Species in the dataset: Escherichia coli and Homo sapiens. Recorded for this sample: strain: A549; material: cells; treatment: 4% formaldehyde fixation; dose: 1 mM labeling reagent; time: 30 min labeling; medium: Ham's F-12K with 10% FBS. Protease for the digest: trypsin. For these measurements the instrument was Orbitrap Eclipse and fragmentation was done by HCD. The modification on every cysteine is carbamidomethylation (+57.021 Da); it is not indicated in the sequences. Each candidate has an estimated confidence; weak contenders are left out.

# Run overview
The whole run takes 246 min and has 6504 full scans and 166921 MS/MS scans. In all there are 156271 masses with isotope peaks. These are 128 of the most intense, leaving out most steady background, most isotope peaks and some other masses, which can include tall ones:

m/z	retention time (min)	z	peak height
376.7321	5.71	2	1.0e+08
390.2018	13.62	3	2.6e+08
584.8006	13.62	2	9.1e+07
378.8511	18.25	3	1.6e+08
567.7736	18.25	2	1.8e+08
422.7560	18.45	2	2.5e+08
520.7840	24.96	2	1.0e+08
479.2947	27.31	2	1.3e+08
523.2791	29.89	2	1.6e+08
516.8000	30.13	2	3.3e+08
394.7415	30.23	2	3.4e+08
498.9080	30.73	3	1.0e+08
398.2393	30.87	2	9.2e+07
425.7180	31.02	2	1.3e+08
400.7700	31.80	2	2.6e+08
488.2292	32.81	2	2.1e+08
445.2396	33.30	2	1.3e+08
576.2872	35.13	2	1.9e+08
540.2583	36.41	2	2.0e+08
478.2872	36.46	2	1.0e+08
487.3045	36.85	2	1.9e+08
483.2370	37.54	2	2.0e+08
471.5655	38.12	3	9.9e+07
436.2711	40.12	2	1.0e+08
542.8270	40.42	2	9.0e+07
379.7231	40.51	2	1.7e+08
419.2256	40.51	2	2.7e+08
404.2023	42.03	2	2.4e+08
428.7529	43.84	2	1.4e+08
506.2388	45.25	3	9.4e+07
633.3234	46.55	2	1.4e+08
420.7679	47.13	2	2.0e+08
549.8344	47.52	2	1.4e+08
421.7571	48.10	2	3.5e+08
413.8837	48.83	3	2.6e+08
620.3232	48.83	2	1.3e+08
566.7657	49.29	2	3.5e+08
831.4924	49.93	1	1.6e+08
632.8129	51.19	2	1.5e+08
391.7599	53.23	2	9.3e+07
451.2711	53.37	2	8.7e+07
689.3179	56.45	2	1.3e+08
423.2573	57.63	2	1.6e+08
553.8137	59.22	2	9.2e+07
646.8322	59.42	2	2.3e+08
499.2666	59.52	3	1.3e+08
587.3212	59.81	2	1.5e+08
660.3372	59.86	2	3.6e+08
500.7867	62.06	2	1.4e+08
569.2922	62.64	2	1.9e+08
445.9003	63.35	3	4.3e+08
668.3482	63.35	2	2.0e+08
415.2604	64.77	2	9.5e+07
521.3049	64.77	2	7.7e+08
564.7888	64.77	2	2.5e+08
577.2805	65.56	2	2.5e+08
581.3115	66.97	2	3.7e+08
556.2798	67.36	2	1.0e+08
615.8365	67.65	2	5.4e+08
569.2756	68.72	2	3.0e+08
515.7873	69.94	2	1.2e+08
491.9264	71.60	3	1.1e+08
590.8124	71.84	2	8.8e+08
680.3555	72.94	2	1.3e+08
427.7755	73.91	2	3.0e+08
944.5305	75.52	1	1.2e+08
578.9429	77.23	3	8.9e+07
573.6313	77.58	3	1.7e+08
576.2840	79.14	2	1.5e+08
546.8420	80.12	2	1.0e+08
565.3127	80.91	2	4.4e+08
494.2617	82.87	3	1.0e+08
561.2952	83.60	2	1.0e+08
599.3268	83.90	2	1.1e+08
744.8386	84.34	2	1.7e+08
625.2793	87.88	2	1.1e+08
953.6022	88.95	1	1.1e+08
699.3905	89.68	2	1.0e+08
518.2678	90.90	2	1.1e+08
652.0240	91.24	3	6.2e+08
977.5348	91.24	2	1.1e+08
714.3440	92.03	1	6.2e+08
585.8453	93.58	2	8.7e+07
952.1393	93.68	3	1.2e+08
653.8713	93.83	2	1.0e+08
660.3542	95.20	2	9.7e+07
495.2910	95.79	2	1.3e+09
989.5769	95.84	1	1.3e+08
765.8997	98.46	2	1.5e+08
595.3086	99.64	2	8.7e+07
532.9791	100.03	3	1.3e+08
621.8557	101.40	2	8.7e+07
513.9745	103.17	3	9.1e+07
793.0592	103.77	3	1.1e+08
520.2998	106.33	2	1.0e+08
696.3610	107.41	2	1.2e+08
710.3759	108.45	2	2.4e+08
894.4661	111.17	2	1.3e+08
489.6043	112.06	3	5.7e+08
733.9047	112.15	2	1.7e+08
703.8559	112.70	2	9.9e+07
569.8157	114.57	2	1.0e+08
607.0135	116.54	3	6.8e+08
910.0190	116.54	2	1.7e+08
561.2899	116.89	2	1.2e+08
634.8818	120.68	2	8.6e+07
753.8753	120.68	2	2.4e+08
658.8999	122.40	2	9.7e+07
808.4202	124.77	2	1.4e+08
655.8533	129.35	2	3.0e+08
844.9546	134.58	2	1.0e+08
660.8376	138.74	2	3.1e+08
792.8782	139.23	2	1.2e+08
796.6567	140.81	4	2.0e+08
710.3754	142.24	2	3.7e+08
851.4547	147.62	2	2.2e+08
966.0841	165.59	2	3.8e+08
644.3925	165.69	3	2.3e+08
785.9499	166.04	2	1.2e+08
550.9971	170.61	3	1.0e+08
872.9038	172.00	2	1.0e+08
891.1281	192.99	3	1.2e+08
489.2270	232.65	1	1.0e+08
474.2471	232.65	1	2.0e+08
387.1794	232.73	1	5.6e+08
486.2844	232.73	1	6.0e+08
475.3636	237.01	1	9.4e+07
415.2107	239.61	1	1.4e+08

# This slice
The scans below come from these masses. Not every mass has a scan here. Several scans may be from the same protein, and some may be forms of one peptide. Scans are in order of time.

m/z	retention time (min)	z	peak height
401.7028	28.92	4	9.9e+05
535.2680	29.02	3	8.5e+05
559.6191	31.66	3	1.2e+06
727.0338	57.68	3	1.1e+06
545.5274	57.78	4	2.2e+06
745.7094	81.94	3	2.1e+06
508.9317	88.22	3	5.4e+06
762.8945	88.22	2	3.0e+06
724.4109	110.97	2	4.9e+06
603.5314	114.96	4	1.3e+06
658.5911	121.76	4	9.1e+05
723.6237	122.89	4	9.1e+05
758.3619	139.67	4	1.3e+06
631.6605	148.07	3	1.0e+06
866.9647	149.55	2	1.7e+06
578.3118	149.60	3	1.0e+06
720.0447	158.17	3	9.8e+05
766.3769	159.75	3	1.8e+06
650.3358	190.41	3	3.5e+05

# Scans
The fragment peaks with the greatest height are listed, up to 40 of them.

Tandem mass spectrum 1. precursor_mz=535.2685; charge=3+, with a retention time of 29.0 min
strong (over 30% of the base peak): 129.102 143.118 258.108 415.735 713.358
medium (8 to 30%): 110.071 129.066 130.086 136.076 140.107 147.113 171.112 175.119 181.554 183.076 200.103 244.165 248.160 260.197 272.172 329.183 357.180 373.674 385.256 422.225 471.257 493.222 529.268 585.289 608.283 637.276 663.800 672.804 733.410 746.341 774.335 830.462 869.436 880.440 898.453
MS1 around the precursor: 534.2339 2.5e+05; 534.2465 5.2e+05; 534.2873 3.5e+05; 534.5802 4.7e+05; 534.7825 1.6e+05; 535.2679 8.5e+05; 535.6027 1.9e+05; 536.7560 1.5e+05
Fragment ions:
147.113  y1 +K
260.197  y2 +I
733.410  y6
830.462  y7 +P
415.735  y7(2+)
493.222  b4
637.276  b6 +SG
774.335  b7 +H
608.283  b11(2+)
672.804  b12(2+) +E
129.102  y1-H2O
130.086  y1-NH3
663.800  b12-H2O(2+)
746.341  a7
529.268  precursor-H2O(3+)
110.071  imm H
Peptide call: (pyro)-QLMHSGHPSEKEIK
ID confidence: near certain
Lower-ranked matches: none in contention

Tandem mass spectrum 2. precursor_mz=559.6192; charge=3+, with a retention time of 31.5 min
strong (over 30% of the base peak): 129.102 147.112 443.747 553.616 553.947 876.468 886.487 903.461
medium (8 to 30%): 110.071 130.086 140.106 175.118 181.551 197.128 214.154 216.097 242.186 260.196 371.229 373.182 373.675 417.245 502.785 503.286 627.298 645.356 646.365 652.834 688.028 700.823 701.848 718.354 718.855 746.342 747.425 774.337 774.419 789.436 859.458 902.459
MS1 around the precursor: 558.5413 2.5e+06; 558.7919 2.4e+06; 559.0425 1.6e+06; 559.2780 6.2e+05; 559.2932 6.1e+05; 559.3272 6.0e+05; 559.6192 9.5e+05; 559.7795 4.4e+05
Fragment ions:
147.112  y1 +K
260.196  y2 +I
789.436  y6
886.487  y7 +P
443.747  y7(2+)
652.834  y11(2+)
718.354  y12(2+) +M
129.102  y1-H2O
130.086  y1-NH3
242.186  y2-H2O
371.229  y3-H2O
774.337  b7-NH3
700.823  b12-NH3(2+)
214.154  a2
553.616  precursor-H2O(3+)
553.947  precursor-NH3(3+)
627.298  int(PSEK(prop)E)
110.071  imm H
718.855  y12(2+) isotope
Peptide call: QLMHSGHPSEK(prop)EIK
ID confidence: long shot
Lower-ranked matches: none in contention

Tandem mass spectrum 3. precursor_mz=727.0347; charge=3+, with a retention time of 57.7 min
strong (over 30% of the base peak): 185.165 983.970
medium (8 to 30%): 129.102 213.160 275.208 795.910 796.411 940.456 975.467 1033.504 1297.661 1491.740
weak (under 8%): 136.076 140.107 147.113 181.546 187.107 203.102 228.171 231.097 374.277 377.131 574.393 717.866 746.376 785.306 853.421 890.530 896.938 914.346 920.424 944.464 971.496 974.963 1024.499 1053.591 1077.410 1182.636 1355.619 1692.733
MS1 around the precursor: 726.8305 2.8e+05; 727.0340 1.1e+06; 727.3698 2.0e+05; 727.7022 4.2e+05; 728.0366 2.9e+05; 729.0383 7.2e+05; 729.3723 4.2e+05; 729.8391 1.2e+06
Fragment ions:
147.113  y1 +K
275.208  y2 +K
374.277  y3 +V
574.393  y5 +SL
890.530  y8 +STQ
1053.591  y9 +Y
1182.636  y10 +E
1297.661  y11 +D
717.866  y12(2+) +H
1491.740  y13 +G
746.376  y13(2+)
795.910  y14(2+) +V
853.421  y15(2+) +D
896.938  y16(2+) +S
940.456  y17(2+) +S
983.970  y18(2+) +S
1033.504  y19(2+) +V
213.160  b2 +IV
1692.733  b16
129.102  y1-H2O
974.963  y18-H2O(2+)
1024.499  y19-H2O(2+)
185.165  a2
187.107  int(VS)
228.171  int(VK)
377.131  int(SSSD)
136.076  imm Y
796.411  y14(2+) isotope
975.467  y18-H2O(2+) isotope
Peptide call: IVSSSDVGHDEYSTQSLVKK
ID confidence: near certain
Lower-ranked matches: none in contention

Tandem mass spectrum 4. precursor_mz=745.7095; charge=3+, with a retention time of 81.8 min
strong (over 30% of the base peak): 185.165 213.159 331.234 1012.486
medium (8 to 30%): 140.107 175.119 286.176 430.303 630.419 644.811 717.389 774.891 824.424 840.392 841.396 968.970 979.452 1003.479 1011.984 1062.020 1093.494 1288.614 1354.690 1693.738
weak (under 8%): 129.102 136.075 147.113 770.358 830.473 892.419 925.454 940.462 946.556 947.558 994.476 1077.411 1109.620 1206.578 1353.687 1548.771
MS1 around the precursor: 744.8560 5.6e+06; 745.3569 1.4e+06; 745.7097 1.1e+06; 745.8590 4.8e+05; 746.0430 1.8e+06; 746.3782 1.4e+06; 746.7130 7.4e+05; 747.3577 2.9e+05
Fragment ions:
147.113  y1 +K
331.234  y2 +K(prop)
430.303  y3 +V
630.419  y5 +SL
946.556  y8 +STQ
1109.620  y9 +Y
1353.687  y11 +DE
1011.984  y18(2+)
213.159  b2 +IV
129.102  y1-H2O
1003.479  y18-NH3(2+)
979.452  b10-H2O
185.165  a2
136.075  imm Y
947.558  y8 isotope
1354.690  y11 isotope
Peptide call: IVSSSDVGHDEYSTQSLVK(prop)K
ID confidence: toss-up
Lower-ranked matches: none in contention

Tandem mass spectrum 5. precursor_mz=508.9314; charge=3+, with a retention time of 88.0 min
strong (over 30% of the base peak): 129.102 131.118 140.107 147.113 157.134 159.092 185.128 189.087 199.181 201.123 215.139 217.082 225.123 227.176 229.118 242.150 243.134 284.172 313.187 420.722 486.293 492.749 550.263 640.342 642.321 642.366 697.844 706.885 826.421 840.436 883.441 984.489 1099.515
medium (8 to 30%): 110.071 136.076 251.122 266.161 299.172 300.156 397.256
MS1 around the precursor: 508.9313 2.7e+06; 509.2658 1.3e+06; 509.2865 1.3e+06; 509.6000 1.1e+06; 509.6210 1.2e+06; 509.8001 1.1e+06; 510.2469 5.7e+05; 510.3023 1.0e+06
Fragment ions:
147.113  y1 +K
284.172  y2 +H
397.256  y3 +L
640.342  y5 +NE
826.421  y6 +W
883.441  y7 +G
984.489  y8 +T
492.749  y8(2+)
1099.515  y9 +D
550.263  y9(2+)
642.321  y11(2+) +AL
242.150  b2 +LQ
313.187  b3 +A
129.102  y1-H2O
266.161  y2-H2O
697.844  y12-NH3(2+)
225.123  b2-NH3
157.134  int(AL-CO)
185.128  int(AL)
189.087  int(DT-CO)
201.123  int(LD-CO)
215.139  int(EL-CO)
217.082  int(DT)
229.118  int(LD)
243.134  int(EL)
300.156  int(ALD)
110.071  imm H
159.092  imm W
Peptide call: LQALDTGWNELHK
ID confidence: near certain
Lower-ranked matches: none in contention

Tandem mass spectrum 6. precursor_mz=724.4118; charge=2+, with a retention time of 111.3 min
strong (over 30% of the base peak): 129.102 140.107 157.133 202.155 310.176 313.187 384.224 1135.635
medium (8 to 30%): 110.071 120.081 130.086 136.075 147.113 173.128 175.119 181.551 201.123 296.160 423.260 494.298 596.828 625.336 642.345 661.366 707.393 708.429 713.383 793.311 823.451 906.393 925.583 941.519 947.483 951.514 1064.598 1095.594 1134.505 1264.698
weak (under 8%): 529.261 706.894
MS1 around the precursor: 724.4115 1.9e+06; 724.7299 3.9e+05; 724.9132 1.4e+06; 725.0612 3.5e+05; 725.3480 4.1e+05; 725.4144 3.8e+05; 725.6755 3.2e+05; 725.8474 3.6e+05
Fragment ions:
147.113  y1 +K
310.176  y2 +Y
423.260  y3 +L
494.298  y4 +A
708.429  y6 +TL
823.451  y7 +D
951.514  y8 +Q
1064.598  y9 +L
1135.635  y10 +A
313.187  b2 +K(prop)Q
384.224  b3 +A
129.102  y1-H2O
130.086  y1-NH3
296.160  b2-NH3
157.133  a1
136.075  imm Y
Peptide call: K(prop)QALQDTLALYK
ID confidence: very likely
Lower-ranked matches: none in contention

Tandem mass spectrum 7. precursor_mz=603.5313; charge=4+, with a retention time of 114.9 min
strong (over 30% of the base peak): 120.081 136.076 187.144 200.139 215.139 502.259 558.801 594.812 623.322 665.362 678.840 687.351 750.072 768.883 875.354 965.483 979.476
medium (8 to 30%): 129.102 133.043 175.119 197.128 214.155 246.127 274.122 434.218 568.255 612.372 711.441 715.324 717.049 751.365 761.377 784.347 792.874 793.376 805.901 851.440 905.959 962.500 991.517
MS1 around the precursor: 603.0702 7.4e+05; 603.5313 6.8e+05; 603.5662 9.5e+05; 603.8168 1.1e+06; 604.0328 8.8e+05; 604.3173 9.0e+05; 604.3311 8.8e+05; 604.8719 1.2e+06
Fragment ions:
175.119  y1 +R
502.259  y8(2+)
558.801  y9(2+) +L
623.322  y10(2+) +E
687.351  y11(2+) +Q
768.883  y12(2+) +Y
568.255  b5
715.324  b6 +F
875.354  b7 +C
678.840  y11-NH3(2+)
246.127  int(LC-CO)
274.122  int(LC)
120.081  imm F
133.043  imm C(cam)
136.076  imm Y
Peptide call: VAHMEFCYQELCQLAAERR
ID confidence: very likely
Lower-ranked matches: none in contention

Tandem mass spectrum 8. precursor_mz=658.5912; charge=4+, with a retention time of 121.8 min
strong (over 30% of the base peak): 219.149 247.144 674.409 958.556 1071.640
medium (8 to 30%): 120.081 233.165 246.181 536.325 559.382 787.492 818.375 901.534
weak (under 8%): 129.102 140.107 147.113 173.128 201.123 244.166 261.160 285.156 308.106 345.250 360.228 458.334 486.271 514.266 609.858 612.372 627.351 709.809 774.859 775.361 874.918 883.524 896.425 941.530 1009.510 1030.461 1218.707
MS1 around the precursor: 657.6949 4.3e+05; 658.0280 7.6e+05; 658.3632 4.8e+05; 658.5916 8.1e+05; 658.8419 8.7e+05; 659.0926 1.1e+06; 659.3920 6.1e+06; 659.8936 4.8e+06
Fragment ions:
147.113  y1 +K
1030.461  y8
774.859  y12(2+)
818.375  y13(2+) +S
874.918  y14(2+) +L
612.372  b5
883.524  b8 +LSA
129.102  y1-H2O
709.809  y11-NH3(2+)
775.361  y12(2+) isotope
Peptide call: K(prop)KDALLSALSIQNYHLECNETK
ID confidence: long shot
Lower-ranked matches: none in contention

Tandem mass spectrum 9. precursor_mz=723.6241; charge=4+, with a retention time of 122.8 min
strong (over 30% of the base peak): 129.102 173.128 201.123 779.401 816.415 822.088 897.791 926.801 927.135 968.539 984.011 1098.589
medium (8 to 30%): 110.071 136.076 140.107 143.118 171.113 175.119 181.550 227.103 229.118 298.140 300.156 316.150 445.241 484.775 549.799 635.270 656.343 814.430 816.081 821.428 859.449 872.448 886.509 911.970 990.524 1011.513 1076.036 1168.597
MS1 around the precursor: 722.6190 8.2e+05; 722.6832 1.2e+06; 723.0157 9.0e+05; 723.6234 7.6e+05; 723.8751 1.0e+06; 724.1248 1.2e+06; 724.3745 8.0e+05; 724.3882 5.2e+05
Fragment ions:
175.119  y1 +R
886.509  y8
1098.589  y10 +PD
549.799  y10(2+)
1011.513  y18(2+)
1076.036  y19(2+) +E
859.449  y22(3+) +LQK(prop)
897.791  y23(3+) +D
926.801  y24(3+) +S
201.123  b2 +LS
316.150  b3 +D
298.140  b3-H2O
173.128  a2
110.071  imm H
927.135  y24(3+) isotope
Peptide call: LSDLQK(prop)EAEKLESEHPDQAQAILSR
ID confidence: long shot
Lower-ranked matches: none in contention

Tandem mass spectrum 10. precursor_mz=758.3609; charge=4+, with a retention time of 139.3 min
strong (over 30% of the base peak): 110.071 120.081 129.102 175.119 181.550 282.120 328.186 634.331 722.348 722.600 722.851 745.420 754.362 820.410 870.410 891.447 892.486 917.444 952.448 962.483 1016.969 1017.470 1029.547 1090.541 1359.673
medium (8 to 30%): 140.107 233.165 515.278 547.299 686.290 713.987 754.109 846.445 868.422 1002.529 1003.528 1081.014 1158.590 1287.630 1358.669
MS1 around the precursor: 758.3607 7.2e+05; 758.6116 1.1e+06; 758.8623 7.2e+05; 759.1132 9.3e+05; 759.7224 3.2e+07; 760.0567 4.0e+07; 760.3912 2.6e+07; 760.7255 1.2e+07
Fragment ions:
175.119  y1 +R
745.420  y6
892.486  y7 +F
1029.547  y8 +H
515.278  y8(2+)
1158.590  y9 +E
1287.630  y10 +E
1358.669  y11 +A
952.448  y16(2+)
1016.969  y17(2+) +E
1081.014  y18(2+) +K
722.348  y24(4+)
282.120  b3 +SGH
686.290  b6 +FEQ
870.410  b8 +AI
754.109  precursor-NH3(4+)
110.071  imm H
120.081  imm F
722.600  y24(4+) isotope
722.851  y24(4+) 2nd isotope
754.362  precursor-NH3(4+) isotope
1017.470  y17(2+) isotope
1359.673  y11 isotope
Peptide call: SGHFEQAIKEGEDMIAEEHFGSEK(prop)IR
ID confidence: toss-up
Lower-ranked matches: none in contention

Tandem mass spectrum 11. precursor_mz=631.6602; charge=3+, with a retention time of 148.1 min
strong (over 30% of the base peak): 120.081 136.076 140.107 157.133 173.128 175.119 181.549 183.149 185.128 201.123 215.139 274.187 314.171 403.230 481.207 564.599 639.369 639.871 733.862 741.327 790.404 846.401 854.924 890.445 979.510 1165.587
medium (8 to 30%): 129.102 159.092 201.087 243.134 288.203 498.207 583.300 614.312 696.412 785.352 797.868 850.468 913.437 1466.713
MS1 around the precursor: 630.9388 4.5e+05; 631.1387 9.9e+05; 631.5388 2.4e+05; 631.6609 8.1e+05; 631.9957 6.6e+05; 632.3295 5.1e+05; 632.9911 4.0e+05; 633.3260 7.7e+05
Fragment ions:
850.468  y7
979.510  y8 +E
1165.587  y9 +W
583.300  y9(2+)
1466.713  y12 +SDV
733.862  y12(2+)
790.404  y13(2+) +I
854.924  y14(2+) +E
890.445  y15(2+) +A
185.128  b2 +LA
314.171  b3 +E
129.102  y1-H2O
157.133  a2
159.092  imm W
Peptide call: LAEISDVWEEMKTTLK
ID confidence: very likely
Lower-ranked matches: none in contention

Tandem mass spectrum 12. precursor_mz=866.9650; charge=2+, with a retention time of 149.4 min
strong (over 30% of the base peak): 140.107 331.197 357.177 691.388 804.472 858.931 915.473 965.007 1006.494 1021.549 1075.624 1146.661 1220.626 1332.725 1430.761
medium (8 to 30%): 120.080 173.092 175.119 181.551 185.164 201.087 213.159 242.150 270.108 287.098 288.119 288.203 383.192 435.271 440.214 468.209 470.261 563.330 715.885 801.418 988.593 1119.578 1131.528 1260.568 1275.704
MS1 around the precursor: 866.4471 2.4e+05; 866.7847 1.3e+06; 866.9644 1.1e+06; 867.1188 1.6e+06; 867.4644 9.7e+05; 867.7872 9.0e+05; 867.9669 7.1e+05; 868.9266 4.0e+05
Fragment ions:
175.119  y1 +R
288.203  y2 +L
435.271  y3 +F
563.330  y4 +Q
691.388  y5 +Q
804.472  y6 +L
988.593  y7 +K(prop)
1075.624  y8 +S
1146.661  y9 +A
1275.704  y10 +E
1332.725  y11 +G
201.087  b2 +EA
288.119  b3 +S
270.108  b3-H2O
383.192  b4-H2O
440.214  b5-H2O
173.092  a2
242.150  int(LQ)
120.080  imm F
Peptide call: EASLGEASK(prop)LQQFLR
ID confidence: very likely
Lower-ranked matches: none in contention

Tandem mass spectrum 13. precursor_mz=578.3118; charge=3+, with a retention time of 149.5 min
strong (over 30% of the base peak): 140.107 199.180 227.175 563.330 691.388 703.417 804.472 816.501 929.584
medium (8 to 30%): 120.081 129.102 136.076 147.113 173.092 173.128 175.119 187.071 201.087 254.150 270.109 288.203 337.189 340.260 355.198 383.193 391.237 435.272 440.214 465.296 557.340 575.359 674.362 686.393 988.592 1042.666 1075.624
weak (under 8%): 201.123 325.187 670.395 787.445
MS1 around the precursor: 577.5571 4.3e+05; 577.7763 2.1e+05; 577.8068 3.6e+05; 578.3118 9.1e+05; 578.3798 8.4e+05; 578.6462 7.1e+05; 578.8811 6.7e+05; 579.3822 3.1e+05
Same neutral mass as scan 12, at another charge and at about the same time. Shared peaks include that scan's y1, y2, y3, y4, y5, y6, y7 and y8.
Fragment ions:
175.119  y1 +R
288.203  y2 +L
435.272  y3 +F
563.330  y4 +Q
691.388  y5 +Q
804.472  y6 +L
988.592  y7 +K(prop)
1075.624  y8 +S
201.087  b2 +EA
674.362  y5-NH3
787.445  y6-NH3
270.109  b3-H2O
383.193  b4-H2O
440.214  b5-H2O
173.092  a2
120.081  imm F
Peptide call: EASLGEASK(prop)LQQFLR
ID confidence: very likely
Lower-ranked matches: none in contention

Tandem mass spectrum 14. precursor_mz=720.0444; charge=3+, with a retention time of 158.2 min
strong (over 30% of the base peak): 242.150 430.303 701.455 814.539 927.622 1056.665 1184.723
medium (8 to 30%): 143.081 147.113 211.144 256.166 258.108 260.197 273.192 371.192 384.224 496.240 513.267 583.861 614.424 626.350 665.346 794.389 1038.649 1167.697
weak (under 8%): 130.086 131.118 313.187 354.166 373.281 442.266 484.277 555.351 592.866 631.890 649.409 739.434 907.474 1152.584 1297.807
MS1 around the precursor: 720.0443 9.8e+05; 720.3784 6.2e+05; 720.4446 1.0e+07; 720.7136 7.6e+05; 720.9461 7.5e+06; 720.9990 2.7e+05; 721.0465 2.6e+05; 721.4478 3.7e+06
Fragment ions:
147.113  y1 +K
665.346  y6
794.389  y7 +E
907.474  y8 +L
1152.584  b9
130.086  y1-NH3
Peptide call: LTGLHK(prop)MWEVLESTTQTK
ID confidence: long shot
Lower-ranked matches: none in contention

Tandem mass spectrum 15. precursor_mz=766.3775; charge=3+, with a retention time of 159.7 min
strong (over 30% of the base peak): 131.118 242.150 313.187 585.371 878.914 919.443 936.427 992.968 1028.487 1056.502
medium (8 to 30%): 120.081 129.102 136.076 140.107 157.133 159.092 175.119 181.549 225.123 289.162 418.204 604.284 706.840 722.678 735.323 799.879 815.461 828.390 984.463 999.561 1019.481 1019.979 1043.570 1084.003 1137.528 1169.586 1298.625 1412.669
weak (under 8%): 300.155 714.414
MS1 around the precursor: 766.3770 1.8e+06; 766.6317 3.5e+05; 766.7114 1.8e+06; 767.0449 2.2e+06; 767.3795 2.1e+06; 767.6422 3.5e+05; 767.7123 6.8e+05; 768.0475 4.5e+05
Compared with scan 5, this peptide measures about 772.34 Da heavier. Recurring here: that scan's b2 and b3. Shifted by that mass, divided by the ion's charge: that scan's y1 to 919.443 (y6 here), y2 to 1056.502 (y7 here), y3 to 1169.586 (y8 here), y5 to 1412.669 (y10 here), y8(2+) to 878.914 (y13(2+) here).
Fragment ions:
175.119  y1 +R
289.162  y2 +N
418.204  y3 +E
604.284  y4 +W
735.323  y5 +M
919.443  y6 +K(prop)
1056.502  y7 +H
1169.586  y8 +L
1298.625  y9 +E
1412.669  y10 +N
706.840  y10(2+)
799.879  y11(2+) +W
828.390  y12(2+) +G
878.914  y13(2+) +T
936.427  y14(2+) +D
992.968  y15(2+) +L
1028.487  y16(2+) +A
242.150  b2 +LQ
313.187  b3 +A
984.463  y15-NH3(2+)
1019.481  y16-H2O(2+)
1019.979  y16-NH3(2+)
1084.003  y17-NH3(2+)
225.123  b2-NH3
300.155  int(ALD)
159.092  imm W
Peptide call: LQALDTGWNELHK(prop)MWENR
ID confidence: very likely
Lower-ranked matches: none in contention

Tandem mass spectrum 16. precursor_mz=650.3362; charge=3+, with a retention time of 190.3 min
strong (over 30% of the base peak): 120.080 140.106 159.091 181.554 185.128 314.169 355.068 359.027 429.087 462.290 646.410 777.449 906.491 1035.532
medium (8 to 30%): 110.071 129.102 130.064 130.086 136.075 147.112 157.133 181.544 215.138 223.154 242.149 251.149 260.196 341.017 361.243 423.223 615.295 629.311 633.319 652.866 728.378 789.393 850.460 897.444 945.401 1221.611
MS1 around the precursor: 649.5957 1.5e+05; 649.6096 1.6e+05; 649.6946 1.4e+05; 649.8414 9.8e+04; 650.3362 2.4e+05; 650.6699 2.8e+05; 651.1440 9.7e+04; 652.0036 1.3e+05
Against scan 11, the neutral mass is about 56.03 Da heavier. The peaks in common include scan 11's b2 and b3. Moved by the same mass: that scan's y7 to 906.491, y8 to 1035.532, y9 to 1221.611.
Fragment ions:
147.112  y1 +K
260.196  y2 +L
361.243  y3 +T
462.290  y4 +T
646.410  y5 +K(prop)
777.449  y6 +M
906.491  y7 +E
1035.532  y8 +E
1221.611  y9 +W
185.128  b2 +LA
314.169  b3 +E
629.311  b6 +ISD
728.378  b7 +V
129.102  y1-H2O
130.086  y1-NH3
157.133  a2
215.138  int(TL)
159.091  imm W
Peptide call: LAEISDVWEEMK(prop)TTLK
ID confidence: very likely
Lower-ranked matches: none in contention

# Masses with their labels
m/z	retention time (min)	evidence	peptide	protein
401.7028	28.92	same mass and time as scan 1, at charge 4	(pyro)-QLMHSGHPSEKEIK	SPTBN1
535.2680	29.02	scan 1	(pyro)-QLMHSGHPSEKEIK	SPTBN1
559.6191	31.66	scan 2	QLMHSGHPSEK(prop)EIK (only a guess)	SPTBN1, if the peptide is right
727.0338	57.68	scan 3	IVSSSDVGHDEYSTQSLVKK	SPTBN1
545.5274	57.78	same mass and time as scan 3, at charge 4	IVSSSDVGHDEYSTQSLVKK	SPTBN1
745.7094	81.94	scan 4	IVSSSDVGHDEYSTQSLVK(prop)K (only a guess)	SPTBN1, if the peptide is right
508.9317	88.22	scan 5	LQALDTGWNELHK	SPTBN1
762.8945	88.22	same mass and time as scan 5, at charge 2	LQALDTGWNELHK	SPTBN1
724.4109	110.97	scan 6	K(prop)QALQDTLALYK	SPTBN1
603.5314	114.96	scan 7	VAHMEFCYQELCQLAAERR	SPTBN1
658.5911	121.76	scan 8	K(prop)KDALLSALSIQNYHLECNETK (only a guess)	SPTBN1, if the peptide is right
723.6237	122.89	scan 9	LSDLQK(prop)EAEKLESEHPDQAQAILSR (only a guess)	SPTBN1, if the peptide is right
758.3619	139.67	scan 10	SGHFEQAIKEGEDMIAEEHFGSEK(prop)IR (only a guess)	SPTBN1, if the peptide is right
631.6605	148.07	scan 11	LAEISDVWEEMKTTLK	SPTBN1
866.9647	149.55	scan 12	EASLGEASK(prop)LQQFLR	SPTBN1
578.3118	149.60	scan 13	EASLGEASK(prop)LQQFLR	SPTBN1
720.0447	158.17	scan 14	LTGLHK(prop)MWEVLESTTQTK (only a guess)	SPTBN1, if the peptide is right
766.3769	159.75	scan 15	LQALDTGWNELHK(prop)MWENR	SPTBN1
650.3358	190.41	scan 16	LAEISDVWEEMK(prop)TTLK	SPTBN1

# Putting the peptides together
- Scans 1, 3, 5, 6, 7, 11, 12, 13, 15 and 16: 8 peptides of Spectrin beta chain, non-erythrocytic 1 (SPTBN1, Q01082). These scans cover residues 613-631, 766-785, 842-853, 914-927, 1037-1052, 1055-1069 and 1144-1161 of its 2364 residues. Scans 2, 4, 8, 9, 10 and 14 may belong here too.